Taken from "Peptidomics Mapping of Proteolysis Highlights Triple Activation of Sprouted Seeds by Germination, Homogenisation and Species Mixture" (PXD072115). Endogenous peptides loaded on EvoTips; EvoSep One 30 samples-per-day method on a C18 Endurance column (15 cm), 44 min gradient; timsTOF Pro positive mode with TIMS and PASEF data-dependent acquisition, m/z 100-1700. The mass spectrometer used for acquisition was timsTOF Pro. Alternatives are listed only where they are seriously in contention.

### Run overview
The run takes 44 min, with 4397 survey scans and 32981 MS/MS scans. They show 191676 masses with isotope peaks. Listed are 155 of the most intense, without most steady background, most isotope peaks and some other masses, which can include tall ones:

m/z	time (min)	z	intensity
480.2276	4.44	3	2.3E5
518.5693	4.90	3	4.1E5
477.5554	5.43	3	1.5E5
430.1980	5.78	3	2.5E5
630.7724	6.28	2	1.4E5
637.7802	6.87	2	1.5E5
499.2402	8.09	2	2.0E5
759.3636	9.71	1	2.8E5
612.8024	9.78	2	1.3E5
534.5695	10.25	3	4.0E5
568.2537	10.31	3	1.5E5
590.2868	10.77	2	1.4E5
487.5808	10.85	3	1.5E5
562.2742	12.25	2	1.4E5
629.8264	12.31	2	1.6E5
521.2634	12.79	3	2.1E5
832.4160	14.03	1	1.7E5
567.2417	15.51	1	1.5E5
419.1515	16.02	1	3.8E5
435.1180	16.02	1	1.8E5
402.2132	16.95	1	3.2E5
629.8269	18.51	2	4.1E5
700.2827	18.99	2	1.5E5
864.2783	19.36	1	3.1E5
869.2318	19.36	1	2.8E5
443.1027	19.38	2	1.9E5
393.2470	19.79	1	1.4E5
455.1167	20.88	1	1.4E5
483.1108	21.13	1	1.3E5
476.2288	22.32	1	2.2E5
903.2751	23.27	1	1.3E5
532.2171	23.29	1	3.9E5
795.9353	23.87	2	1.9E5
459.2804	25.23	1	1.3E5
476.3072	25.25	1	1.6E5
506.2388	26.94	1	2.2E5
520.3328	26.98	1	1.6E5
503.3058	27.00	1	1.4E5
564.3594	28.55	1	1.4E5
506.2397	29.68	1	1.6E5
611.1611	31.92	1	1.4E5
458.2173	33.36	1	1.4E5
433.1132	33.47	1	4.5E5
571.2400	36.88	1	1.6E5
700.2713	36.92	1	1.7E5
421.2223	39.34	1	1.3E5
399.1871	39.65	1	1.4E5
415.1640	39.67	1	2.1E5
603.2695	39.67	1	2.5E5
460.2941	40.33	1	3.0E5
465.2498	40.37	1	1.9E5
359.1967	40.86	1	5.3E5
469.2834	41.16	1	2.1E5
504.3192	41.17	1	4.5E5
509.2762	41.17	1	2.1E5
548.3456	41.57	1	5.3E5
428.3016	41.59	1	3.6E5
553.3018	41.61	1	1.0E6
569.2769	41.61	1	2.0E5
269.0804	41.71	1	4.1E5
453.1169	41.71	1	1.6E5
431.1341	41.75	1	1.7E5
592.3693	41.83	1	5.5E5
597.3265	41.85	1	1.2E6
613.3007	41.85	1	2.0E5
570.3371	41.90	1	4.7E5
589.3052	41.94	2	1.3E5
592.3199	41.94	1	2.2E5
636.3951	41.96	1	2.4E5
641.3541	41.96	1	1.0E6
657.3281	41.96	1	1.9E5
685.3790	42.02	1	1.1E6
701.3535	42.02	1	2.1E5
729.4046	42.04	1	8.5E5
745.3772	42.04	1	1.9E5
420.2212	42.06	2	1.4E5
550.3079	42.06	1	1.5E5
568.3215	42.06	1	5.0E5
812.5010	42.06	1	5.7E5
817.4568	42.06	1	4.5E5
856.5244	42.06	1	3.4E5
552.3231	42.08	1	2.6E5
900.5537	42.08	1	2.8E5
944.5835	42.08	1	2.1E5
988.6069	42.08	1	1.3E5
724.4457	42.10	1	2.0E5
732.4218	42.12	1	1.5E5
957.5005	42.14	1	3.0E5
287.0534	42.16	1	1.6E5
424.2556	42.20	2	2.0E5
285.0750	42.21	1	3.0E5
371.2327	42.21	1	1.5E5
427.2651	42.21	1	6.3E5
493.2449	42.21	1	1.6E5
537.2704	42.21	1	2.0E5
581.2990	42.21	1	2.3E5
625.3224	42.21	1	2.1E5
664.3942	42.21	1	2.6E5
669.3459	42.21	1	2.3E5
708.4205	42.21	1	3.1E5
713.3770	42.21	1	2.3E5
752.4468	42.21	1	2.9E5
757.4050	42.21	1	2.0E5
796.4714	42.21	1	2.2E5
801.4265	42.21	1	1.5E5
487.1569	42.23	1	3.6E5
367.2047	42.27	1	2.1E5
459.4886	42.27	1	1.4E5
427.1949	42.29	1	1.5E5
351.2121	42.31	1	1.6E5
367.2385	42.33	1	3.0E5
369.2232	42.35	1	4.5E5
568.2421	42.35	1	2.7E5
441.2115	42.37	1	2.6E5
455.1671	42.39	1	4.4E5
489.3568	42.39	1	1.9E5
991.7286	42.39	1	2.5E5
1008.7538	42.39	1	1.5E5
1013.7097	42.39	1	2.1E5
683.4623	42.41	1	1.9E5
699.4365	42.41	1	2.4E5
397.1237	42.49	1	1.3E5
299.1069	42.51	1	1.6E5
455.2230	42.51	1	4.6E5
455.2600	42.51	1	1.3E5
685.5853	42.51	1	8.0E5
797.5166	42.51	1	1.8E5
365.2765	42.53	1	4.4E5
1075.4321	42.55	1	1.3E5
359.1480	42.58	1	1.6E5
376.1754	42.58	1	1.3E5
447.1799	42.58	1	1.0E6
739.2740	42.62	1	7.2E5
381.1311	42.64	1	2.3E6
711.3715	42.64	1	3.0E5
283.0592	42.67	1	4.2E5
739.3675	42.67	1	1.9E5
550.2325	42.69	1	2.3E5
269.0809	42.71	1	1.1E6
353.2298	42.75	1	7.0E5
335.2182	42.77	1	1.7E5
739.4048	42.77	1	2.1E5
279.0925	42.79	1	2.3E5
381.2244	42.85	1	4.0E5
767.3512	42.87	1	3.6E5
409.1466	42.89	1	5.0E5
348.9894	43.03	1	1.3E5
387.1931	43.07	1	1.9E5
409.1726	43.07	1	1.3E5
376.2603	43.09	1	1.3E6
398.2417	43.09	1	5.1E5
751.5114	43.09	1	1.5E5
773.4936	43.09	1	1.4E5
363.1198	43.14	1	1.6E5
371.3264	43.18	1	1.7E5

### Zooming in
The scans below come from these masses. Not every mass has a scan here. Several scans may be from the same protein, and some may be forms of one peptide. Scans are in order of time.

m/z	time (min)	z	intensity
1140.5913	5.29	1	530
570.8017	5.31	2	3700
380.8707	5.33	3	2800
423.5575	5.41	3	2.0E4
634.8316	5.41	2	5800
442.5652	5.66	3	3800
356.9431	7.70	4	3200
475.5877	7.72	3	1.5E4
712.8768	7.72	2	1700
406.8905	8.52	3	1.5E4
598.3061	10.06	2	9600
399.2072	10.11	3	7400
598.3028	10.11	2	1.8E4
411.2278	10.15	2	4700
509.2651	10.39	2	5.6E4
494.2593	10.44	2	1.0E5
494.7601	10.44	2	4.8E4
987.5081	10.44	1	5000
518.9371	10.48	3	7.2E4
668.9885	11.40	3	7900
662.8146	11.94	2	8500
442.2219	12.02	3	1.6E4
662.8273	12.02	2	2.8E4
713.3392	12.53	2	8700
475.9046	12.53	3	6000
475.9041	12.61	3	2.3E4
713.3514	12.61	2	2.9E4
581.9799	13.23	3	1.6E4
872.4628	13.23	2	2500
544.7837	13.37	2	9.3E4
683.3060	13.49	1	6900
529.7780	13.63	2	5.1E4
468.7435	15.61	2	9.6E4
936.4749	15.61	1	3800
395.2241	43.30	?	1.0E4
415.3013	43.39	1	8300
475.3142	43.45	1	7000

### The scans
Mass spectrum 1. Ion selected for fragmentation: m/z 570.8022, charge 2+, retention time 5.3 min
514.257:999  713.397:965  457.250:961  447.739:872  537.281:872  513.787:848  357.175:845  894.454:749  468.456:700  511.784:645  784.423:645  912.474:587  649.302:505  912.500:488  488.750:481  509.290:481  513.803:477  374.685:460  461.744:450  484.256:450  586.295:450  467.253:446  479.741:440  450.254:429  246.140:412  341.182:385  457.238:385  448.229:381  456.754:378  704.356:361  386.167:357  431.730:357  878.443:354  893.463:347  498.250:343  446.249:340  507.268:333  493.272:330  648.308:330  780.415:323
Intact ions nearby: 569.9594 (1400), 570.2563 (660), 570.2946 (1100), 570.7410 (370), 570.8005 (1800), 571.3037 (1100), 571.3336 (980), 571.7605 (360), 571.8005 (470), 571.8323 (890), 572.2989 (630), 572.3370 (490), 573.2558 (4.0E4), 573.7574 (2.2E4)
Candidates: {"DIQAKAHETK": 0.99}
From: P24 oleosin (LOC101509783, A0A1S2XJM3)
What each peak is: 514.257: y4, 713.397: y6, 784.423: y7, 912.500: y8, 456.754: y8++, 357.175: b3, 893.463: b8, 447.739: y8-H2O++, 448.229: y8-NH3++, 488.750: b9-H2O++

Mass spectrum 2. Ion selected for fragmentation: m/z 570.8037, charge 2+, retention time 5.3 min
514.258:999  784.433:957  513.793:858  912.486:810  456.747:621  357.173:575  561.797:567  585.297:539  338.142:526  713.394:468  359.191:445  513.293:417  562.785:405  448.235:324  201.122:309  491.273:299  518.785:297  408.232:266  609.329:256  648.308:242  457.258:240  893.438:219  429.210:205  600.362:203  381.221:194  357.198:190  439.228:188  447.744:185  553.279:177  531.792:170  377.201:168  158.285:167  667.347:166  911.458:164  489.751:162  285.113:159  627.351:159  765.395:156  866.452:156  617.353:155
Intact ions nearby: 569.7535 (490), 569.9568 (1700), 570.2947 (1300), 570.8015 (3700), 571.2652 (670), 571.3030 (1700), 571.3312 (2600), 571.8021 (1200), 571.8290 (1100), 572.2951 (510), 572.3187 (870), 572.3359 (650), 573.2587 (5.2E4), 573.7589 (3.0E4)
The same precursor as scan 1 and at about the same time. Recurring here: scan 1's b3, y4, y6, y7, y8 and y8++.
Candidates: {"DIQAKAHETK": 0.99}
From: P24 oleosin (LOC101509783, A0A1S2XJM3)
What each peak is: 377.201: y3, 514.258: y4, 585.297: y5, 713.394: y6, 357.198: y6++, 784.433: y7, 912.486: y8, 456.747: y8++, 513.293: y9++, 357.173: b3, 627.351: b6, 893.438: b8, 359.191: y3-H2O, 447.744: y8-H2O++, 448.235: y8-NH3++, 609.329: b6-H2O, 201.122: a2, 561.797: precursor-H2O++, 338.142: int AHE, 408.232: int AKAH

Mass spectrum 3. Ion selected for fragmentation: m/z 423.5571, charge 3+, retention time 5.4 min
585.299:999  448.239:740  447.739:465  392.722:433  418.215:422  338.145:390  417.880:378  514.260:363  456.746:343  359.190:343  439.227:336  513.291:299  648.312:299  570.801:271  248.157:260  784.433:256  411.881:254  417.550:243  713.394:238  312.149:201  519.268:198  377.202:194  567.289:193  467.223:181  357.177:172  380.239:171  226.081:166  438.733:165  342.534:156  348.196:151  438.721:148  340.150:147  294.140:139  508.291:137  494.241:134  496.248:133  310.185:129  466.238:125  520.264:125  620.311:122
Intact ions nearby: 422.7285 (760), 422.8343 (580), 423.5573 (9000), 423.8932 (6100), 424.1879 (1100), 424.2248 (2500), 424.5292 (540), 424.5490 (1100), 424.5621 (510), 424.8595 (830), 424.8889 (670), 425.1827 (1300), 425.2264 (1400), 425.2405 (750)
Relative to scan 2, this peptide measures about 128.06 Da heavier. Shared peaks include that scan's y3, y4, y5, y6, y7, y8++ and y9++.
Candidates: {"QDIQAKAHETK": 0.99}
From: P24 oleosin (LOC101509783, A0A1S2XJM3)
What each peak is: 248.157: y2, 377.202: y3, 514.260: y4, 585.299: y5, 713.394: y6, 784.433: y7, 392.722: y7++, 456.746: y8++, 513.291: y9++, 570.801: y10++, 357.177: b3, 359.190: y3-H2O, 496.248: y4-H2O, 567.289: y5-H2O, 348.196: y6-H2O++, 447.739: y8-H2O++, 448.239: y8-NH3++, 226.081: b2-H2O, 340.150: b3-NH3, 467.223: b4-H2O, 417.550: precursor-H2O+++, 417.880: precursor-NH3+++, 338.145: int AHE, 466.238: int KAHE, 418.215: precursor-NH3+++ M+1

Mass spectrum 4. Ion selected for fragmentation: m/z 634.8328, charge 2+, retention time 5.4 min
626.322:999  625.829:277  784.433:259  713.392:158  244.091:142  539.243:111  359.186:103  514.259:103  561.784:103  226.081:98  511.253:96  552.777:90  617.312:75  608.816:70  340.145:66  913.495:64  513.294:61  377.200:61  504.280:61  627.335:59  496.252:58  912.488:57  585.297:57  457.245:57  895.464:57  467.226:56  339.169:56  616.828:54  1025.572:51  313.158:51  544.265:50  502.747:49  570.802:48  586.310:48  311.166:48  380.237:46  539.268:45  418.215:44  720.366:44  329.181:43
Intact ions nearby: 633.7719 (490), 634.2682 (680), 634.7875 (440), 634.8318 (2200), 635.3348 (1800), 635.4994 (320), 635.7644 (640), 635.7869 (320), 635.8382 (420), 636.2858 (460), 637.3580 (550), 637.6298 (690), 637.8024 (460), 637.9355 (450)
Same neutral mass as scan 3, at another charge and at about the same time. The peaks in common include that scan's y3, y4, y5, y6, y7, y9++ and y10++.
Candidates: {"QDIQAKAHETK": 0.99}
From: P24 oleosin (LOC101509783, A0A1S2XJM3)
What each peak is: 377.200: y3, 514.259: y4, 585.297: y5, 713.392: y6, 784.433: y7, 912.488: y8, 1025.572: y9, 513.294: y9++, 570.802: y10++, 244.091: b2, 511.253: b9++, 561.784: b10++, 359.186: y3-H2O, 496.252: y4-H2O, 895.464: y8-NH3, 504.280: y9-H2O++, 226.081: b2-H2O, 339.169: b3-H2O, 340.145: b3-NH3, 467.226: b4-H2O, 539.243: b5-NH3, 502.747: b9-NH3++, 552.777: b10-H2O++, 329.181: a3, 625.829: precursor-H2O++, 626.322: precursor-NH3++, 913.495: y8 M+1

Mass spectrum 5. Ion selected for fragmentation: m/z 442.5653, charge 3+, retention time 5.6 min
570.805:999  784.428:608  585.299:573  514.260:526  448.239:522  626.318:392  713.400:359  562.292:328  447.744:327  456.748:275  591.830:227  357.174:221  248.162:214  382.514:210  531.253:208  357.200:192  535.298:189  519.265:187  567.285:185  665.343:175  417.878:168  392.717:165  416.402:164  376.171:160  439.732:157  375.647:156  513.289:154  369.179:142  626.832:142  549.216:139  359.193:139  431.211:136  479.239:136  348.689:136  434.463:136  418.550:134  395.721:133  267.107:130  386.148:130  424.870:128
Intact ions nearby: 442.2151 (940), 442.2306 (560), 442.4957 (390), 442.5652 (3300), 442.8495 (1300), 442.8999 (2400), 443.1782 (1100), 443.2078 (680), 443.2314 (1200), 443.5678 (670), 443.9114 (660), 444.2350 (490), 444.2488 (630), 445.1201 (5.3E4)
Compared with scan 4, this peptide measures about 57.02 Da heavier. The peaks in common include that scan's y4, y5, y6, y7, y9++ and y10++.
Candidates: {"GQDIQAKAHETK": 0.99}
From: P24 oleosin (LOC101509783, A0A1S2XJM3)
What each peak is: 248.162: y2, 514.260: y4, 585.299: y5, 713.400: y6, 357.200: y6++, 784.428: y7, 392.717: y7++, 456.748: y8++, 513.289: y9++, 570.805: y10++, 359.193: y3-H2O, 567.285: y5-H2O, 348.689: y6-NH3++, 447.744: y8-H2O++, 448.239: y8-NH3++, 562.292: y10-NH3++, 626.318: y11-NH3++, 531.253: b10-NH3++, 267.107: int HE, 357.174: int QDI

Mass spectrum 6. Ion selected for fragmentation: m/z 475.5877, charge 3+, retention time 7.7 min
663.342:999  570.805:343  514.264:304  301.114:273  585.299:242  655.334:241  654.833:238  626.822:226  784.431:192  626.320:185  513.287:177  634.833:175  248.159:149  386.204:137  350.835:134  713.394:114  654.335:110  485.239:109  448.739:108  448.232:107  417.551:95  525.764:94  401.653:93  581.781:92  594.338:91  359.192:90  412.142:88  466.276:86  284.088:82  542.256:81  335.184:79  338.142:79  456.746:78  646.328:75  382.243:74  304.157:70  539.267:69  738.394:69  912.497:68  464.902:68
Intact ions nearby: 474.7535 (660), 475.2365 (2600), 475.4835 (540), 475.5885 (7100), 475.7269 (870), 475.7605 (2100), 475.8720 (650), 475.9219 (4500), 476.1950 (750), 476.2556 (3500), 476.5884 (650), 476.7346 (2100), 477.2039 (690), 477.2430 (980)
Against scan 5, this peptide measures about 99.07 Da heavier. Recurring here: scan 5's y2, y4, y5, y6, y7, y8++, y9++ and y10++.
Candidates: {"VGQDIQAKAHETK": 0.99}
From: P24 oleosin (LOC101509783, A0A1S2XJM3)
What each peak is: 248.159: y2, 514.264: y4, 585.299: y5, 713.394: y6, 784.431: y7, 912.497: y8, 456.746: y8++, 513.287: y9++, 570.805: y10++, 634.833: y11++, 663.342: y12++, 359.192: y3-H2O, 448.232: y8-NH3++, 626.320: y11-NH3++, 654.335: y12-H2O++, 654.833: y12-NH3++, 301.114: int GQD, 485.239: int QDIQ, 626.822: y11-NH3++ M+1, 655.334: y12-NH3++ M+1

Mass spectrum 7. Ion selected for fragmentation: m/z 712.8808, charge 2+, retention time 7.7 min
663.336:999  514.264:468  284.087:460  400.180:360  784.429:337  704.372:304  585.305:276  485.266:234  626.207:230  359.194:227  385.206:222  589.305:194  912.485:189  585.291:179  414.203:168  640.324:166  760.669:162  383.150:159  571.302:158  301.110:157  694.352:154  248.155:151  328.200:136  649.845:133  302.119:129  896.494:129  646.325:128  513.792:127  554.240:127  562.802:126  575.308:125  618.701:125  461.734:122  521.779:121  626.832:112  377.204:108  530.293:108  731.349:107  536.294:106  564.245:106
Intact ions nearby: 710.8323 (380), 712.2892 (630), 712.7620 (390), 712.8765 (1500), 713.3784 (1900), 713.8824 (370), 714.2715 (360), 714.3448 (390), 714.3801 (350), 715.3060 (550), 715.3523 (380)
The same neutral mass as scan 6, at another charge and at about the same time. The peaks in common include that scan's y4, y5, y7, y8 and y12++.
Candidates: {"VGQDIQAKAHETK": 0.99}
From: P24 oleosin (LOC101509783, A0A1S2XJM3)
What each peak is: 377.204: y3, 514.264: y4, 585.305: y5, 784.429: y7, 912.485: y8, 663.336: y12++, 400.180: b4, 589.305: b11++, 359.194: y3-H2O, 383.150: b4-NH3, 694.352: b7-H2O, 704.372: precursor-NH3++, 328.200: int QAK

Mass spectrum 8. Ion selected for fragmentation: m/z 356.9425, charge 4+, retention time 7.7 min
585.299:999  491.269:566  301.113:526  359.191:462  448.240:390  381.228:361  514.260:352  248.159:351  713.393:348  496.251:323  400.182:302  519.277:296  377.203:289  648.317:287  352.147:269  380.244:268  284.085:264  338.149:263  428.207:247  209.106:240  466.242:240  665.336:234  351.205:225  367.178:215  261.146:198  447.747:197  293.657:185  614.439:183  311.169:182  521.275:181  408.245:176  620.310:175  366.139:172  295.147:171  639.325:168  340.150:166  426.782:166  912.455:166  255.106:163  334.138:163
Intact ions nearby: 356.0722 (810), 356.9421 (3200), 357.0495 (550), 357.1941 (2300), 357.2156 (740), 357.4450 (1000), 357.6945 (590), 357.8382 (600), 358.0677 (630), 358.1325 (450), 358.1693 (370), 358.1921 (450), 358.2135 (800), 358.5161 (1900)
Same neutral mass as scan 6, at another charge and at about the same time. Recurring here: that scan's y2, y4, y5 and y6.
Candidates: {"VGQDIQAKAHETK": 0.99}
From: P24 oleosin (LOC101509783, A0A1S2XJM3)
What each peak is: 248.159: y2, 377.203: y3, 514.260: y4, 585.299: y5, 713.393: y6, 400.182: b4, 359.191: y3-H2O, 496.251: y4-H2O, 447.747: y8-H2O++, 301.113: int GQD, 466.242: int KAHE

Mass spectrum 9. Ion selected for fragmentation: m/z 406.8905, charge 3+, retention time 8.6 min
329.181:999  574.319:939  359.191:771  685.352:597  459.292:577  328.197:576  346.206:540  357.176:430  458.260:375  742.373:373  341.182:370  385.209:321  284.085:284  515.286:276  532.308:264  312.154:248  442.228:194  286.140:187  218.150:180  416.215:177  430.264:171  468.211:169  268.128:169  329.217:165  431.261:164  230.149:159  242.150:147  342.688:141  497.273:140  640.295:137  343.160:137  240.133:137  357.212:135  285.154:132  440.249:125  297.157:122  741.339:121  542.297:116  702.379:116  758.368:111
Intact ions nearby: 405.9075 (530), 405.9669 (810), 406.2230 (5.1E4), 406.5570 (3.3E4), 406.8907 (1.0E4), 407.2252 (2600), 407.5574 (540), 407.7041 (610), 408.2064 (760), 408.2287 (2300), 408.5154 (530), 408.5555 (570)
Candidates: {"TKEVGQDIQAK with an M+2 precursor": 0.99}
From: P24 oleosin (LOC101509783, A0A1S2XJM3)
What each peak is: 218.150: y2, 346.206: y3, 459.292: y4, 574.319: y5, 702.379: y6, 230.149: b2, 359.191: b3, 458.260: b4, 515.286: b5, 758.368: b7, 328.197: y3-H2O, 329.181: y3-NH3, 685.352: y6-NH3, 342.688: y6-H2O++, 742.373: y7-NH3, 341.182: b3-H2O, 440.249: b4-H2O, 497.273: b5-H2O, 741.339: b7-NH3, 430.264: a4, 242.150: int IQ, 268.128: int EVG-H2O, 285.154: int VGQ, 286.140: int EVG, 357.176: int QDI, 357.212: int KEV

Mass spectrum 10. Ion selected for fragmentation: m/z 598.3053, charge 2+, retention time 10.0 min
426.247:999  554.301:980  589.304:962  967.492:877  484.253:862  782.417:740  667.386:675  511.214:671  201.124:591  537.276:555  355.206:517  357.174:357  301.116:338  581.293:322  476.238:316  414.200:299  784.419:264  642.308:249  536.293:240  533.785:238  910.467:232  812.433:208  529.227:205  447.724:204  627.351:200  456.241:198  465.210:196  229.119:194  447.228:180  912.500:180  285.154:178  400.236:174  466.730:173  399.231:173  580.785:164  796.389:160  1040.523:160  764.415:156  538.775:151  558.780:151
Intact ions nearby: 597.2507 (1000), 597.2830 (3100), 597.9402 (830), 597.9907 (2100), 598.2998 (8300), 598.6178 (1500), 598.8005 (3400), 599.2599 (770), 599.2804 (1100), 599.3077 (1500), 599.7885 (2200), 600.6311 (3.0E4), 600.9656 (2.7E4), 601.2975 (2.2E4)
Candidates: {"EVGQDIQAKAH": 0.99}
From: P24 oleosin (LOC101509783, A0A1S2XJM3)
What each peak is: 355.206: y3, 426.247: y4, 554.301: y5, 667.386: y6, 782.417: y7, 910.467: y8, 967.492: y9, 484.253: y9++, 533.785: y10++, 229.119: b2, 414.200: b4, 529.227: b5, 642.308: b6, 1040.523: b10, 537.276: y5-NH3, 764.415: y7-H2O, 447.228: y8-NH3++, 511.214: b5-H2O, 201.124: a2, 589.304: precursor-H2O++, 285.154: int VGQ, 301.116: int GQD, 357.174: int QDI, 399.231: int QAKA

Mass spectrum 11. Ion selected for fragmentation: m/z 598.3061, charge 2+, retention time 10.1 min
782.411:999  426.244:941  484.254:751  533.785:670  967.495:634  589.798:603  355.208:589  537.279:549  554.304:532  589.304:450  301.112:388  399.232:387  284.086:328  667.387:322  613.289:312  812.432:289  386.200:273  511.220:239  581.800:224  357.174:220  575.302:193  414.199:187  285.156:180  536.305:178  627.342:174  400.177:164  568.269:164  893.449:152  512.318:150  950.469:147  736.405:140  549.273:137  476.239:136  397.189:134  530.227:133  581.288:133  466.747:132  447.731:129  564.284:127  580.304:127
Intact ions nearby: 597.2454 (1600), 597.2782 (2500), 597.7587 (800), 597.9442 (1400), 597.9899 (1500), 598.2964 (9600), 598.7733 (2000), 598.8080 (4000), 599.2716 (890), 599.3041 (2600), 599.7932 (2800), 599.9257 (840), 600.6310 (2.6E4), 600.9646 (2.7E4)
Same precursor as scan 10 and at about the same time. The peaks in common include that scan's y3, y4, y5, y6, y7, y9, y9++ and y10++.
Candidates: {"EVGQDIQAKAH": 0.99}
From: P24 oleosin (LOC101509783, A0A1S2XJM3)
What each peak is: 355.208: y3, 426.244: y4, 554.304: y5, 667.387: y6, 782.411: y7, 967.495: y9, 484.254: y9++, 533.785: y10++, 414.199: b4, 537.279: y5-NH3, 893.449: y8-NH3, 950.469: y9-NH3, 511.220: b5-H2O, 386.200: a4, 589.304: precursor-H2O++, 589.798: precursor-NH3++, 285.156: int VGQ, 301.112: int GQD, 357.174: int QDI, 399.232: int QAKA

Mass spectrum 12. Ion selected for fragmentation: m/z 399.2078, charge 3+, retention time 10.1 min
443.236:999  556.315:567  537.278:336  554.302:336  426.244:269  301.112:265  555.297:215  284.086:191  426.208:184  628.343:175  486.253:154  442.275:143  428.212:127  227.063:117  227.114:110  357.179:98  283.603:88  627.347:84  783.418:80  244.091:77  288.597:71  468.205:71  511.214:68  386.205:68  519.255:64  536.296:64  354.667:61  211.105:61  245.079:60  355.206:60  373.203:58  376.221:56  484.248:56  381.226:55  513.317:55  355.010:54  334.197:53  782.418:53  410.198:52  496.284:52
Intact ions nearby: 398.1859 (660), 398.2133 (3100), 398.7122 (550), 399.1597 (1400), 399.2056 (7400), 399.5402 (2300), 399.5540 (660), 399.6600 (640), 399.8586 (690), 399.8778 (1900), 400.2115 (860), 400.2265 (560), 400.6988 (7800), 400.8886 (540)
The same neutral mass as scan 11, in a different charge state and at about the same time. The peaks in common include scan 11's y3, y4, y5, y7 and y9++.
Candidates: {"EVGQDIQAKAH": 0.99}
From: P24 oleosin (LOC101509783, A0A1S2XJM3)
What each peak is: 227.114: y2, 355.206: y3, 426.244: y4, 554.302: y5, 334.197: y6++, 782.418: y7, 484.248: y9++, 537.278: y5-NH3, 211.105: b2-H2O, 511.214: b5-H2O, 301.112: int GQD, 428.212: int DIQA

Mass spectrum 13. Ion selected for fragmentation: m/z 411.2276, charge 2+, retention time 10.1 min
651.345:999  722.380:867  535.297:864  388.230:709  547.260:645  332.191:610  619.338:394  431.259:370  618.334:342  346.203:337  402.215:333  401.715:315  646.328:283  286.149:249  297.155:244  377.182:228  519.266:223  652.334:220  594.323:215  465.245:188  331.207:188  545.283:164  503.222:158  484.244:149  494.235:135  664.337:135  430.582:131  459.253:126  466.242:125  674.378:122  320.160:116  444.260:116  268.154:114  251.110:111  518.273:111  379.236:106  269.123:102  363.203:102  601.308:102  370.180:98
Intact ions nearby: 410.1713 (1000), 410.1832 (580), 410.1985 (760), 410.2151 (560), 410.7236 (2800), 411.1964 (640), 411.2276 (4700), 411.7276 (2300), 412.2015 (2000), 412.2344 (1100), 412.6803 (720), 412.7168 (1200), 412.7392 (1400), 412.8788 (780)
Candidates: {"VAGYVGQK": 0.99}
From: P24 oleosin (LOC101509783, A0A1S2XJM3)
What each peak is: 332.191: y3, 431.259: y4, 594.323: y5, 651.345: y6, 722.380: y7, 320.160: int GYV, 377.182: int GYVG

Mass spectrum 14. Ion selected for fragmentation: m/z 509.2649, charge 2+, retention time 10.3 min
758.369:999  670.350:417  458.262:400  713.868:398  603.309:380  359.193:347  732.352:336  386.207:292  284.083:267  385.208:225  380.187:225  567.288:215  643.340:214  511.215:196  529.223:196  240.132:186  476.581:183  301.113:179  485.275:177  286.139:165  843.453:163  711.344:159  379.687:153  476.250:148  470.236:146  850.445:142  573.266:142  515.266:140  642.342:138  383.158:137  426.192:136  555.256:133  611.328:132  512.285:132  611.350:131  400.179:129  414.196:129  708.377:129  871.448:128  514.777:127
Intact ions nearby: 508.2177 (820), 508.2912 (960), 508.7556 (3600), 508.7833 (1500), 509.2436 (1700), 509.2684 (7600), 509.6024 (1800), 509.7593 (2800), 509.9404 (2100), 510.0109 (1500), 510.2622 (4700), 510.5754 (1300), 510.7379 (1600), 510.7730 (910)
Candidates: {"TKEVGQDIQ": 0.98}
From: P24 oleosin (LOC101509783, A0A1S2XJM3)
What each peak is: 359.193: b3, 458.262: b4, 643.340: b6, 758.369: b7, 379.687: b7++, 871.448: b8, 843.453: a8, 286.139: int EVG, 301.113: int GQD, 414.196: int EVGQ

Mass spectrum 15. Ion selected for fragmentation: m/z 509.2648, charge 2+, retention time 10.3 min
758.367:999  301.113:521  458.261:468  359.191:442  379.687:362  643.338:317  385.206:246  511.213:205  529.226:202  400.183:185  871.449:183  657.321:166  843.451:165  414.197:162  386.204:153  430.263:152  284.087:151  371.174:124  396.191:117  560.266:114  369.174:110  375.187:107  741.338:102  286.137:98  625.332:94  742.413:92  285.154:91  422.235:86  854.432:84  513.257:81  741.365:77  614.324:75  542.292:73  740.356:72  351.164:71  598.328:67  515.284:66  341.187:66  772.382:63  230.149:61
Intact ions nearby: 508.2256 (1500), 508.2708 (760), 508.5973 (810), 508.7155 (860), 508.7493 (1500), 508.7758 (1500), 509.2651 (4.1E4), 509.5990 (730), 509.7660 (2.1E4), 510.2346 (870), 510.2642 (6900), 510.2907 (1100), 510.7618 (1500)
The same precursor as scan 14 and at about the same time. Recurring here: scan 14's b3, b4, b6, b7, b7++ and b8.
Candidates: {"TKEVGQDIQ": 0.99}
From: P24 oleosin (LOC101509783, A0A1S2XJM3)
What each peak is: 375.187: y3, 560.266: y5, 230.149: b2, 359.191: b3, 458.261: b4, 515.284: b5, 643.338: b6, 758.367: b7, 379.687: b7++, 871.449: b8, 625.332: b6-H2O, 740.356: b7-H2O, 741.338: b7-NH3, 371.174: b7-NH3++, 430.263: a4, 843.451: a8, 285.154: int VGQ, 286.137: int EVG, 301.113: int GQD, 400.183: int VGQD, 414.197: int EVGQ

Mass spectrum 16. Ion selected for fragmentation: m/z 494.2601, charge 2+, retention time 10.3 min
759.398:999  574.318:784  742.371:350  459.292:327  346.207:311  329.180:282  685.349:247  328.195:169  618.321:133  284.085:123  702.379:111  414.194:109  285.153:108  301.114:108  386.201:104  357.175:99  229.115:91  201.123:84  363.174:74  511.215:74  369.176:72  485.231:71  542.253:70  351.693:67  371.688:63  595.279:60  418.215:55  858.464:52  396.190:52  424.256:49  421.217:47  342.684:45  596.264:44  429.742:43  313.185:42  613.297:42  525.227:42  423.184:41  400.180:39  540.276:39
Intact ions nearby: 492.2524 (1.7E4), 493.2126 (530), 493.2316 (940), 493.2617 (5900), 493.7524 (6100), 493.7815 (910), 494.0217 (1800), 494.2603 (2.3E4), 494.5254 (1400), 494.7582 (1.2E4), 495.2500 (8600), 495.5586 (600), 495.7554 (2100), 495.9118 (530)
Against scan 10, this peptide measures about 208.09 Da lighter. The peaks in common include scan 10's b2 and b4. Shifted by that mass: scan 10's y5 to 346.207 (y3 here), y6 to 459.292 (y4 here), y7 to 574.318 (y5 here), y8 to 702.379 (y6 here), y9 to 759.398 (y7 here).
Candidates: {"EVGQDIQAK": 0.99}
From: P24 oleosin (LOC101509783, A0A1S2XJM3)
What each peak is: 346.207: y3, 459.292: y4, 574.318: y5, 702.379: y6, 351.693: y6++, 759.398: y7, 858.464: y8, 429.742: y8++, 229.115: b2, 414.194: b4, 328.195: y3-H2O, 329.180: y3-NH3, 685.349: y6-NH3, 342.684: y6-H2O++, 742.371: y7-NH3, 371.688: y7-NH3++, 421.217: y8-NH3++, 396.190: b4-H2O, 511.215: b5-H2O, 201.123: a2, 386.201: a4, 285.153: int VGQ, 301.114: int GQD, 313.185: int IQA, 357.175: int QDI, 400.180: int VGQD, 485.231: int QDIQ

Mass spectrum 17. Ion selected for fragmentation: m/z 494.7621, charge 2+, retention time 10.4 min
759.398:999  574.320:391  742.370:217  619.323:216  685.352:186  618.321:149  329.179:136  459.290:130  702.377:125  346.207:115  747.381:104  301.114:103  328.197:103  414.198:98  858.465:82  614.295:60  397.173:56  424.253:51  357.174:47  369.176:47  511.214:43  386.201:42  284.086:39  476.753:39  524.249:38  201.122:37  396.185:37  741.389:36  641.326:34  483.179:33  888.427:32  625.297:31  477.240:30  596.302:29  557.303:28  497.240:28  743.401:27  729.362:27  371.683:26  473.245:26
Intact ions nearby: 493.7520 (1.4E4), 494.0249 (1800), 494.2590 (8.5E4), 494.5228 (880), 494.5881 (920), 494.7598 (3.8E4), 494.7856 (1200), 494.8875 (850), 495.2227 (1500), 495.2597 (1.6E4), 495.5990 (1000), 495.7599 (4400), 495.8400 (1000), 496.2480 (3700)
Candidates: {"EVGQDIQAK with an M+1 precursor": 0.99}
From: P24 oleosin (LOC101509783, A0A1S2XJM3)
What each peak is: 346.207: y3, 459.290: y4, 574.320: y5, 702.377: y6, 759.398: y7, 858.465: y8, 414.198: b4, 328.197: y3-H2O, 329.179: y3-NH3, 685.352: y6-NH3, 741.389: y7-H2O, 742.370: y7-NH3, 396.185: b4-H2O, 397.173: b4-NH3, 511.214: b5-H2O, 201.122: a2, 386.201: a4, 301.114: int GQD, 357.174: int QDI

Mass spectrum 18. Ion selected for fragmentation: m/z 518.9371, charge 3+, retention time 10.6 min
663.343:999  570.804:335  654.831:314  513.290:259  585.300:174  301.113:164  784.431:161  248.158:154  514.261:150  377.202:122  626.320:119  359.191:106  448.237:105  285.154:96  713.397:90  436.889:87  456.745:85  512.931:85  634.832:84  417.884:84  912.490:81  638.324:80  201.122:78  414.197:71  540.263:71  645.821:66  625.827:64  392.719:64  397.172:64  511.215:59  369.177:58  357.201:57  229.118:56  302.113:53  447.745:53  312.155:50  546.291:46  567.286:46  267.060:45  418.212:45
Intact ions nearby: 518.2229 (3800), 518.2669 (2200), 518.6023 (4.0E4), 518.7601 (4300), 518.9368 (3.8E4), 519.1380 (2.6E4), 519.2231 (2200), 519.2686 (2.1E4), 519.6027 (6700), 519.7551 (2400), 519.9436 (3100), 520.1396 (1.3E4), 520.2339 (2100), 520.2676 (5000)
Candidates: {"EVGQDIQAKAHETK with an M+1 precursor": 0.99}
From: P24 oleosin (LOC101509783, A0A1S2XJM3)
What each peak is: 248.158: y2, 377.202: y3, 514.261: y4, 585.300: y5, 713.397: y6, 357.201: y6++, 784.431: y7, 392.719: y7++, 912.490: y8, 456.745: y8++, 513.290: y9++, 570.804: y10++, 634.832: y11++, 663.343: y12++, 229.118: b2, 414.197: b4, 359.191: y3-H2O, 567.286: y5-H2O, 447.745: y8-H2O++, 448.237: y8-NH3++, 625.827: y11-H2O++, 626.320: y11-NH3++, 654.831: y12-NH3++, 397.172: b4-NH3, 511.215: b5-H2O, 201.122: a2, 512.931: precursor-NH3+++, 285.154: int VGQ, 301.113: int GQD

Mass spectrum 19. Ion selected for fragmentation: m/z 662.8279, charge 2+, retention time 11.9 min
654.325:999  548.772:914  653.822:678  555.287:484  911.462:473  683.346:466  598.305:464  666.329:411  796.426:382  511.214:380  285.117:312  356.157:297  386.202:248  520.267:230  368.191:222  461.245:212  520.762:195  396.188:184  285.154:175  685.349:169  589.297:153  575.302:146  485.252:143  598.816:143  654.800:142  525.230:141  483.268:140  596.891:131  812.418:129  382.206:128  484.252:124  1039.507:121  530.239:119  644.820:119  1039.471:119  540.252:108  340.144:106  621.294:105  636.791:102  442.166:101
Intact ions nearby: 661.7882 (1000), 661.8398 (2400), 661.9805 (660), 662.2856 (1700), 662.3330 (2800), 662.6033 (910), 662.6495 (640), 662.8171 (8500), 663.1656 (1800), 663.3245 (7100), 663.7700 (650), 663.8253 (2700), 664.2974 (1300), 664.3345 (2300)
Relative to scan 12, the neutral mass is about 129.04 Da heavier. Moved by the same mass: scan 12's y2 to 356.157 (y3 here), y3 to 484.252 (y4 here), y4 to 555.287 (y5 here), y5 to 683.346 (y6 here), y7 to 911.462 (y8 here).
Candidates: {"EVGQDIQAKAHE": 0.99}
From: P24 oleosin (LOC101509783, A0A1S2XJM3)
What each peak is: 285.117: y2, 356.157: y3, 484.252: y4, 555.287: y5, 683.346: y6, 796.426: y7, 911.462: y8, 1039.507: y9, 520.267: y9++, 548.772: y10++, 598.305: y11++, 485.252: b9++, 589.297: b11++, 666.329: y6-NH3, 540.252: y10-NH3++, 396.188: b4-H2O, 511.214: b5-H2O, 653.822: precursor-H2O++, 654.325: precursor-NH3++, 285.154: int VGQ

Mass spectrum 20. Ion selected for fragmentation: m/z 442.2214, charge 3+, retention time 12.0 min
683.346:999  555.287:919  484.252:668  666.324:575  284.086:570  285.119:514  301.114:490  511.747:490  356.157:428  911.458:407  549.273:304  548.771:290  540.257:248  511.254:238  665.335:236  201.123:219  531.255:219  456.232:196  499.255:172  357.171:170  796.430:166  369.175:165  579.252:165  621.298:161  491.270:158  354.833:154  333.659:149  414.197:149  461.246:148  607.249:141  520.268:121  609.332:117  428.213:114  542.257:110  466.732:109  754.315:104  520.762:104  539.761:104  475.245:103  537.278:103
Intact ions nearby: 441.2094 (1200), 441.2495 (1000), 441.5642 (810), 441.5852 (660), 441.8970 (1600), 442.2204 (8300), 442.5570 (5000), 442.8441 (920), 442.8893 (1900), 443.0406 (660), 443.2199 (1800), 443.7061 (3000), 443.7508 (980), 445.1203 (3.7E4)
The same neutral mass as scan 19, at another charge and at about the same time. Shared peaks include that scan's y2, y3, y4, y5, y6, y7, y8 and y10++.
Candidates: {"EVGQDIQAKAHE": 0.99}
From: P24 oleosin (LOC101509783, A0A1S2XJM3)
What each peak is: 285.119: y2, 356.157: y3, 484.252: y4, 555.287: y5, 683.346: y6, 796.430: y7, 911.458: y8, 456.232: y8++, 548.771: y10++, 414.197: b4, 537.278: y5-H2O, 665.335: y6-H2O, 666.324: y6-NH3, 511.254: y9-H2O++, 511.747: y9-NH3++, 539.761: y10-H2O++, 540.257: y10-NH3++, 201.123: a2, 301.114: int GQD, 428.213: int DIQA, 549.273: y10++ M+1

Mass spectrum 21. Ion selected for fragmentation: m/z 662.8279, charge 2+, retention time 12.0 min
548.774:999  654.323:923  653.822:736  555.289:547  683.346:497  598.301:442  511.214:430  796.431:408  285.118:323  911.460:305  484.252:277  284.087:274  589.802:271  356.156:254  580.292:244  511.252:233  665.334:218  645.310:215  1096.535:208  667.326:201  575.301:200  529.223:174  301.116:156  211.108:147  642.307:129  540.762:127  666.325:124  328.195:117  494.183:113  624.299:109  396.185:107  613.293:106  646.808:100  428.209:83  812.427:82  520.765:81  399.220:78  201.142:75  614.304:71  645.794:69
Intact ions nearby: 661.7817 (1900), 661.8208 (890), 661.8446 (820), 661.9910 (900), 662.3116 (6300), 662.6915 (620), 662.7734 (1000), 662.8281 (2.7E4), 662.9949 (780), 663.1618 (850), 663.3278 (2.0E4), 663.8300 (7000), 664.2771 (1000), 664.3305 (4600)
Same precursor as scan 19 and at about the same time. Recurring here: scan 19's y3, y4, y5, y6, y7, y8, y10++ and y11++.
Candidates: {"EVGQDIQAKAHE": 0.99}
From: P24 oleosin (LOC101509783, A0A1S2XJM3)
What each peak is: 285.118: y2, 356.156: y3, 484.252: y4, 555.289: y5, 683.346: y6, 796.431: y7, 911.460: y8, 1096.535: y10, 548.774: y10++, 598.301: y11++, 529.223: b5, 642.307: b6, 520.765: b10++, 665.334: y6-H2O, 666.325: y6-NH3, 511.252: y9-H2O++, 589.802: y11-NH3++, 211.108: b2-H2O, 396.185: b4-H2O, 511.214: b5-H2O, 624.299: b6-H2O, 580.292: b11-H2O++, 653.822: precursor-H2O++, 654.323: precursor-NH3++, 301.116: int GQD, 328.195: int QAK, 428.209: int DIQA

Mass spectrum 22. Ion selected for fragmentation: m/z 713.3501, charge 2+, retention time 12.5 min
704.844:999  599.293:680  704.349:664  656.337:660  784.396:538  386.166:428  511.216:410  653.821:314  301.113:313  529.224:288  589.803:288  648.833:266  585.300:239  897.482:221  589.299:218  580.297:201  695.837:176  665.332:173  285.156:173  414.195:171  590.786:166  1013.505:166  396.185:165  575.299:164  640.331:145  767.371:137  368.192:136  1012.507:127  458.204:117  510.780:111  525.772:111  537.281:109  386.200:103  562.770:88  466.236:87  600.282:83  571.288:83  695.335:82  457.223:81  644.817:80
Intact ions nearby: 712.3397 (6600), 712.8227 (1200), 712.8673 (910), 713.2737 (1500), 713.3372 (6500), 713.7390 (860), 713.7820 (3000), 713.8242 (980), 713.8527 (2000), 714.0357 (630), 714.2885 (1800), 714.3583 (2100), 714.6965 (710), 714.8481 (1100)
Against scan 20, this peptide measures about 101.04 Da heavier. The peaks in common include that scan's b4. Moved by the same mass: that scan's y2 to 386.166 (y3 here), y4 to 585.300 (y5 here), y5 to 656.337 (y6 here), y6 to 784.396 (y7 here), y7 to 897.482 (y8 here).
Candidates: {"EVGQDIQAKAHET": 0.99}
From: P24 oleosin (LOC101509783, A0A1S2XJM3)
What each peak is: 386.166: y3, 585.300: y5, 656.337: y6, 784.396: y7, 897.482: y8, 1012.507: y9, 599.293: y11++, 648.833: y12++, 414.195: b4, 529.224: b5, 589.299: b11++, 653.821: b12++, 767.371: y7-NH3, 590.786: y11-NH3++, 396.185: b4-H2O, 511.216: b5-H2O, 580.297: b11-H2O++, 644.817: b12-H2O++, 386.200: a4, 704.349: precursor-H2O++, 704.844: precursor-NH3++, 285.156: int VGQ, 301.113: int GQD, 589.803: b11++ M+1

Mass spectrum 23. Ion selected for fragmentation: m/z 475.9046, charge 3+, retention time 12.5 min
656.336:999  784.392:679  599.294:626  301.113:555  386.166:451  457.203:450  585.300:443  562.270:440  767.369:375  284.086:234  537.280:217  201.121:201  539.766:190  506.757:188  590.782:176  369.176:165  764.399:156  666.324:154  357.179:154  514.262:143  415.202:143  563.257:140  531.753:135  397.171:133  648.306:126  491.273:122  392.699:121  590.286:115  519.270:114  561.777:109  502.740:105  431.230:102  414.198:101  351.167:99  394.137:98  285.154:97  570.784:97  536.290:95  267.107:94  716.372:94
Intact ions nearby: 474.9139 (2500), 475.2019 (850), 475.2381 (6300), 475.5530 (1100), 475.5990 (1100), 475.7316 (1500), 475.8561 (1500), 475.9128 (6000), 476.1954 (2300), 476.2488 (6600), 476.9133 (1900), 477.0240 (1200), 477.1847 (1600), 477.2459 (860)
The same neutral mass as scan 22, at another charge and at about the same time. Shared peaks include that scan's b4, y3, y5, y6, y7 and y11++.
Candidates: {"EVGQDIQAKAHET": 0.99}
From: P24 oleosin (LOC101509783, A0A1S2XJM3)
What each peak is: 386.166: y3, 457.203: y4, 585.300: y5, 656.336: y6, 784.392: y7, 392.699: y7++, 506.757: y9++, 570.784: y10++, 599.294: y11++, 414.198: b4, 767.369: y7-NH3, 561.777: y10-H2O++, 562.270: y10-NH3++, 590.286: y11-H2O++, 590.782: y11-NH3++, 397.171: b4-NH3, 201.121: a2, 267.107: int HE, 285.154: int VGQ, 301.113: int GQD

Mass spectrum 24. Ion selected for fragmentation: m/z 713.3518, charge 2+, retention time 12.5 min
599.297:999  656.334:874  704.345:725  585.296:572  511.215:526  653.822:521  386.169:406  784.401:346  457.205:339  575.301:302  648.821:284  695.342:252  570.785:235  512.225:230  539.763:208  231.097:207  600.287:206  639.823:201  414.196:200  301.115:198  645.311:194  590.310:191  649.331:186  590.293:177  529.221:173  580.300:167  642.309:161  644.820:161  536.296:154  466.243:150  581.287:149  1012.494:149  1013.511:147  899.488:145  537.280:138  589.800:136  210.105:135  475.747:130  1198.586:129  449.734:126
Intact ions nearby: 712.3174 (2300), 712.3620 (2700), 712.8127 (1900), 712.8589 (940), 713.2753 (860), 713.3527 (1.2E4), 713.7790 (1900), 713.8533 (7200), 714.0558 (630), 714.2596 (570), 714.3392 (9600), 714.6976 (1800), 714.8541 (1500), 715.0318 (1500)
Same neutral mass as scan 23, at another charge and at about the same time. The peaks in common include scan 23's b4, y3, y4, y5, y6, y7, y10++ and y11++.
Candidates: {"EVGQDIQAKAHET": 0.99}
From: P24 oleosin (LOC101509783, A0A1S2XJM3)
What each peak is: 386.169: y3, 457.205: y4, 585.296: y5, 656.334: y6, 784.401: y7, 1012.494: y9, 570.785: y10++, 599.297: y11++, 648.821: y12++, 414.196: b4, 529.221: b5, 642.309: b6, 653.822: b12++, 231.097: y2-H2O, 590.293: y11-H2O++, 639.823: y12-H2O++, 511.215: b5-H2O, 580.300: b11-H2O++, 644.820: b12-H2O++, 645.311: b12-NH3++, 704.345: precursor-H2O++, 301.115: int GQD, 466.243: int KAHE

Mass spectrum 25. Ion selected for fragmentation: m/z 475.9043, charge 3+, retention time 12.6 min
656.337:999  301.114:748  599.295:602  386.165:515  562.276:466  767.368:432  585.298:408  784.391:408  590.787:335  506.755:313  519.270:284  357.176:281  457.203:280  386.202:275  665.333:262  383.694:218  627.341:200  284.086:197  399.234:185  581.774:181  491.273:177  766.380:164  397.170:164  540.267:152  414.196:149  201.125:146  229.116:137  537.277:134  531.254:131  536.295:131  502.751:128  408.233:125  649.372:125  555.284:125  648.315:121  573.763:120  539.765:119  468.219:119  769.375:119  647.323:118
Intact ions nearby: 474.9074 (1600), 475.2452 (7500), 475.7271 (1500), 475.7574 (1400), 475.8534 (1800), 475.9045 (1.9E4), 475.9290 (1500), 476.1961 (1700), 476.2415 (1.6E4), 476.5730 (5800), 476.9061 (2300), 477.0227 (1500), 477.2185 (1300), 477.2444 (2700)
Same precursor as scan 23 and at about the same time. The peaks in common include scan 23's b4, y3, y4, y5, y6, y7, y9++ and y11++.
Candidates: {"EVGQDIQAKAHET": 0.99}
From: P24 oleosin (LOC101509783, A0A1S2XJM3)
What each peak is: 386.165: y3, 457.203: y4, 585.298: y5, 656.337: y6, 784.391: y7, 506.755: y9++, 599.295: y11++, 229.116: b2, 414.196: b4, 766.380: y7-H2O, 767.368: y7-NH3, 383.694: y7-H2O++, 562.276: y10-NH3++, 590.787: y11-NH3++, 397.170: b4-NH3, 201.125: a2, 386.202: a4, 301.114: int GQD, 357.176: int QDI, 399.234: int QAKA, 408.233: int AKAH

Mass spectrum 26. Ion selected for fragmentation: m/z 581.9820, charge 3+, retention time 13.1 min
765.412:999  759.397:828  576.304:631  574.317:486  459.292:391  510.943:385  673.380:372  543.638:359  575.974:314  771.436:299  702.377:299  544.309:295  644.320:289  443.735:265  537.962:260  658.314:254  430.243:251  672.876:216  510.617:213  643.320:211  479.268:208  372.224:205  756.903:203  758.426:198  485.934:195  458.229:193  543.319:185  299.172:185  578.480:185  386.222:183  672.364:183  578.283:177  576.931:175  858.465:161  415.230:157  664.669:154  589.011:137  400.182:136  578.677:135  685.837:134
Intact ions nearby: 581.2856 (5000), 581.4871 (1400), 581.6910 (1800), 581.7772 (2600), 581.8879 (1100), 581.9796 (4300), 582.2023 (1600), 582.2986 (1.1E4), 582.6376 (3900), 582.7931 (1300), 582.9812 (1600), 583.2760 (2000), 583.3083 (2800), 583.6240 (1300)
Compared with scan 16, this peptide measures about 756.42 Da heavier. The peaks in common include scan 16's y4, y5, y6, y7 and y8.
Candidates: {"DVGQKTKEVGQDIQAK": 0.90}
From: P24 oleosin (LOC101509783, A0A1S2XJM3)
What each peak is: 459.292: y4, 574.317: y5, 702.377: y6, 759.397: y7, 858.465: y8, 672.876: y12++, 765.412: y14++, 543.638: y15+++, 400.182: b4, 443.735: b8++, 643.320: b12++, 756.903: y14-NH3++, 575.974: precursor-H2O+++, 576.304: precursor-NH3+++, 415.230: int GQKT

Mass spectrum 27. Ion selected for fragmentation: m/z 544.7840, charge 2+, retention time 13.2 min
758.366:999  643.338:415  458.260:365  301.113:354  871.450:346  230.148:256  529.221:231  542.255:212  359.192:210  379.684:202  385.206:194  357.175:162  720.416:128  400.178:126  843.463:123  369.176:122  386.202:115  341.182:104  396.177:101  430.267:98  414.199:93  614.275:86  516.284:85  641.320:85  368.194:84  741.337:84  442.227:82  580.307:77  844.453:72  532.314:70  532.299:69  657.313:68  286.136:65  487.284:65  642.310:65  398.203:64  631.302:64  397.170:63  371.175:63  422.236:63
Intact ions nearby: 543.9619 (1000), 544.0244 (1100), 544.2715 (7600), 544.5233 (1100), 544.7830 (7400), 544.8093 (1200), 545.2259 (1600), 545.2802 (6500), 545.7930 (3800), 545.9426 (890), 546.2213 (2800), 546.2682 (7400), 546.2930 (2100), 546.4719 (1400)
Compared with scan 14, this peptide measures about 71.04 Da heavier. The peaks in common include scan 14's b3, b4, b6, b7, b7++ and b8.
Candidates: {"TKEVGQDIQA": 0.99}
From: P24 oleosin (LOC101509783, A0A1S2XJM3)
What each peak is: 631.302: y6, 230.148: b2, 359.192: b3, 458.260: b4, 643.338: b6, 758.366: b7, 379.684: b7++, 871.450: b8, 614.275: y6-NH3, 341.182: b3-H2O, 741.337: b7-NH3, 371.175: b7-NH3++, 430.267: a4, 286.136: int EVG, 301.113: int GQD, 357.175: int QDI, 400.178: int VGQD, 414.199: int EVGQ

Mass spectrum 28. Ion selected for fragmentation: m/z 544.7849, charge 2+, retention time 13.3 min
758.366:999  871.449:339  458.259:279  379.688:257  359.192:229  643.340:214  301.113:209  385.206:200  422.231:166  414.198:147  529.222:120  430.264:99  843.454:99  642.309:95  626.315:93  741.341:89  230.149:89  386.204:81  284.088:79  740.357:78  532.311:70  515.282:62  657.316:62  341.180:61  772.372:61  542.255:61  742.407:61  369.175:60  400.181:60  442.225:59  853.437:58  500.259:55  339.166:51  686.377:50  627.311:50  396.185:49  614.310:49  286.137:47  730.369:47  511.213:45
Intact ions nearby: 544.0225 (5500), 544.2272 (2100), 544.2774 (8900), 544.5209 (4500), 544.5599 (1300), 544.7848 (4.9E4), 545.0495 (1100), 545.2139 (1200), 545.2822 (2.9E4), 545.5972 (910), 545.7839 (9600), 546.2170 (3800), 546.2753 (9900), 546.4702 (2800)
Same precursor as scan 27 and at about the same time. Shared peaks include that scan's b2, b3, b4, b6, b7, b7++ and b8.
Candidates: {"TKEVGQDIQA": 0.99}
From: P24 oleosin (LOC101509783, A0A1S2XJM3)
What each peak is: 730.369: y7, 230.149: b2, 359.192: b3, 458.259: b4, 515.282: b5, 643.340: b6, 758.366: b7, 379.688: b7++, 871.449: b8, 500.259: b9++, 341.180: b3-H2O, 626.315: b6-NH3, 740.357: b7-H2O, 741.341: b7-NH3, 853.437: b8-H2O, 430.264: a4, 843.454: a8, 286.137: int EVG, 301.113: int GQD, 400.181: int VGQD, 414.198: int EVGQ

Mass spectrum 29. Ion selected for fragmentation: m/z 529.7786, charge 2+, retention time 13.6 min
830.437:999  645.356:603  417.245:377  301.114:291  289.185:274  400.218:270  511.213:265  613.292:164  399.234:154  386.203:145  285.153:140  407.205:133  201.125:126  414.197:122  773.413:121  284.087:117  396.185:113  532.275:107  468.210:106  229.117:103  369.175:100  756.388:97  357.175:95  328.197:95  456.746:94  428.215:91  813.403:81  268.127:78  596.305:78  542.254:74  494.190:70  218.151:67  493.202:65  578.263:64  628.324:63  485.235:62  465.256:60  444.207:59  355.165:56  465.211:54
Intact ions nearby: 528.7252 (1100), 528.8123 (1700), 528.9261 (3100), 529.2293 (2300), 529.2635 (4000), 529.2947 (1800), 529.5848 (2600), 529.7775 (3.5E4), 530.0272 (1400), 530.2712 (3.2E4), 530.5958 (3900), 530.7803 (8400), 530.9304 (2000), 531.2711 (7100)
Relative to scan 16, this peptide measures about 71.04 Da heavier. Recurring here: scan 16's b2 and b4. Moved by the same mass, divided by the ion's charge: scan 16's y3 to 417.245 (y4 here), y5 to 645.356 (y6 here), y6 to 773.413 (y7 here), y7 to 830.437 (y8 here), y8++ to 465.256 (y9++ here).
Candidates: {"EVGQDIQAKA": 0.99}
From: P24 oleosin (LOC101509783, A0A1S2XJM3)
What each peak is: 218.151: y2, 289.185: y3, 417.245: y4, 645.356: y6, 773.413: y7, 830.437: y8, 465.256: y9++, 229.117: b2, 414.197: b4, 399.234: y4-H2O, 400.218: y4-NH3, 628.324: y6-NH3, 756.388: y7-NH3, 813.403: y8-NH3, 407.205: y8-NH3++, 456.746: y9-NH3++, 268.127: b3-H2O, 396.185: b4-H2O, 511.213: b5-H2O, 201.125: a2, 386.203: a4, 285.153: int VGQ, 301.114: int GQD, 328.197: int QAK, 357.175: int QDI, 428.215: int DIQA, 485.235: int QDIQ

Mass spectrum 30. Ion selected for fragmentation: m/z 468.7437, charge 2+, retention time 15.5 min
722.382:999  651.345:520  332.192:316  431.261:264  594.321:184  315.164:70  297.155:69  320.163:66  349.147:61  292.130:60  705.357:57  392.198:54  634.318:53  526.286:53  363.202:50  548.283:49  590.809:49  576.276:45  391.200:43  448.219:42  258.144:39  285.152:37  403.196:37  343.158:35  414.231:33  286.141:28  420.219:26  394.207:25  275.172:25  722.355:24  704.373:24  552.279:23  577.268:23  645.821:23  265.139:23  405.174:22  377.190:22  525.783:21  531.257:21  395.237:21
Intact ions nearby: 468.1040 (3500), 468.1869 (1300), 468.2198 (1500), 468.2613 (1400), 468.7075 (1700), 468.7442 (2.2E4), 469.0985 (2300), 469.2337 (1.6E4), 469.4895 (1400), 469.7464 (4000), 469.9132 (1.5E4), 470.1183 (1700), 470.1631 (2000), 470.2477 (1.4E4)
Relative to scan 13, the neutral mass is about 115.03 Da heavier. Recurring here: scan 13's y3, y4, y5, y6 and y7.
Candidates: {"DVAGYVGQK": 0.99}
From: P24 oleosin (LOC101509783, A0A1S2XJM3)
What each peak is: 275.172: y2, 332.192: y3, 431.261: y4, 594.321: y5, 651.345: y6, 722.382: y7, 286.141: b3, 343.158: b4, 315.164: y3-NH3, 414.231: y4-NH3, 634.318: y6-NH3, 705.357: y7-NH3, 258.144: a3, 292.130: int AGY, 320.163: int GYV, 391.200: int VAGY, 448.219: int YVGQ

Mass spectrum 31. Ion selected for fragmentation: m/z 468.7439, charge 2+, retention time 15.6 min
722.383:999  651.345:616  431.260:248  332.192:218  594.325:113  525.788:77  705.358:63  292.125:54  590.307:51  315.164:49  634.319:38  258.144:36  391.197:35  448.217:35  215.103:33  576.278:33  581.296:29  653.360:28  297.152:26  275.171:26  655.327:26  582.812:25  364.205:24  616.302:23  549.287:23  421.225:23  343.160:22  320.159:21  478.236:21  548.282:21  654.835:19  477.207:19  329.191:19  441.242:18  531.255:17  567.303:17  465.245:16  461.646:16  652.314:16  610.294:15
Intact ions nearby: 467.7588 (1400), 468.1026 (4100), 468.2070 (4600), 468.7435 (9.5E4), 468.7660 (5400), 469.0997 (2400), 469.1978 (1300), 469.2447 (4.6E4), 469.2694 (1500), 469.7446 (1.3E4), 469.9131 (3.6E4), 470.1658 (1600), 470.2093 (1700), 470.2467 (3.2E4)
The same precursor as scan 30 and at about the same time. Shared peaks include scan 30's b4, y2, y3, y4, y5, y6 and y7.
Candidates: {"DVAGYVGQK": 0.99}
From: P24 oleosin (LOC101509783, A0A1S2XJM3)
What each peak is: 275.171: y2, 332.192: y3, 431.260: y4, 594.325: y5, 651.345: y6, 722.383: y7, 215.103: b2, 343.160: b4, 315.164: y3-NH3, 634.319: y6-NH3, 705.358: y7-NH3, 258.144: a3, 320.159: int GYV, 391.197: int VAGY, 448.217: int YVGQ

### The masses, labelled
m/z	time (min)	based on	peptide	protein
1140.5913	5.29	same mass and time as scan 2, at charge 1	DIQAKAHETK	P24 oleosin (A0A1S2XJM3)
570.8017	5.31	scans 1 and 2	DIQAKAHETK	P24 oleosin (A0A1S2XJM3)
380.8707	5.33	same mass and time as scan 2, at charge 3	DIQAKAHETK	P24 oleosin (A0A1S2XJM3)
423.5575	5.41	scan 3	QDIQAKAHETK	P24 oleosin (A0A1S2XJM3)
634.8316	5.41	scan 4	QDIQAKAHETK	P24 oleosin (A0A1S2XJM3)
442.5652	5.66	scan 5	GQDIQAKAHETK	P24 oleosin (A0A1S2XJM3)
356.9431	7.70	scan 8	VGQDIQAKAHETK	P24 oleosin (A0A1S2XJM3)
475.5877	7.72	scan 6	VGQDIQAKAHETK	P24 oleosin (A0A1S2XJM3)
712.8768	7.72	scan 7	VGQDIQAKAHETK	P24 oleosin (A0A1S2XJM3)
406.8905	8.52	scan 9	TKEVGQDIQAK with an M+2 precursor	P24 oleosin (A0A1S2XJM3)
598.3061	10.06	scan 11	EVGQDIQAKAH	P24 oleosin (A0A1S2XJM3)
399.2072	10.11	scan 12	EVGQDIQAKAH	P24 oleosin (A0A1S2XJM3)
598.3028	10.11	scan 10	EVGQDIQAKAH	P24 oleosin (A0A1S2XJM3)
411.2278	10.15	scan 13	VAGYVGQK	P24 oleosin (A0A1S2XJM3)
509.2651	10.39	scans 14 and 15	TKEVGQDIQ	P24 oleosin (A0A1S2XJM3)
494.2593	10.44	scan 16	EVGQDIQAK	P24 oleosin (A0A1S2XJM3)
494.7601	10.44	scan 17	EVGQDIQAK with an M+1 precursor	P24 oleosin (A0A1S2XJM3)
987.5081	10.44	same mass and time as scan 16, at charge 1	EVGQDIQAK	P24 oleosin (A0A1S2XJM3)
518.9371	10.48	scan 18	EVGQDIQAKAHETK with an M+1 precursor	P24 oleosin (A0A1S2XJM3)
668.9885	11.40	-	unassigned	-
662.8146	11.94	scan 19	EVGQDIQAKAHE	P24 oleosin (A0A1S2XJM3)
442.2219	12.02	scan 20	EVGQDIQAKAHE	P24 oleosin (A0A1S2XJM3)
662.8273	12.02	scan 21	EVGQDIQAKAHE	P24 oleosin (A0A1S2XJM3)
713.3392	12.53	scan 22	EVGQDIQAKAHET	P24 oleosin (A0A1S2XJM3)
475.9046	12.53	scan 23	EVGQDIQAKAHET	P24 oleosin (A0A1S2XJM3)
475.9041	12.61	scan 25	EVGQDIQAKAHET	P24 oleosin (A0A1S2XJM3)
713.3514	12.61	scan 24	EVGQDIQAKAHET	P24 oleosin (A0A1S2XJM3)
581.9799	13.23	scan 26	DVGQKTKEVGQDIQAK	P24 oleosin (A0A1S2XJM3)
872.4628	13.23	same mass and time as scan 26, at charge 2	DVGQKTKEVGQDIQAK	P24 oleosin (A0A1S2XJM3)
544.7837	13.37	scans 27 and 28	TKEVGQDIQA	P24 oleosin (A0A1S2XJM3)
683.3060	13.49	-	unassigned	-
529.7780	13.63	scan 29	EVGQDIQAKA	P24 oleosin (A0A1S2XJM3)
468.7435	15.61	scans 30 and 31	DVAGYVGQK	P24 oleosin (A0A1S2XJM3)
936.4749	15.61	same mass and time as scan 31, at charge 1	DVAGYVGQK	P24 oleosin (A0A1S2XJM3)
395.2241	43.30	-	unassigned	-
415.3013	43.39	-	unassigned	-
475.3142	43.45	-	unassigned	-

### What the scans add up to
- Scans 1, 2, 3, 4, 5, 6, 7, 8, 9, 10, 11, 12, 13, 14, 15, 16, 17, 18, 19, 20, 21, 22, 23, 24, 25, 26, 27, 28, 29, 30 and 31: 16 peptides of P24 oleosin (LOC101509783, A0A1S2XJM3). These scans cover residues 159-167 and 170-190 of its 193 residues.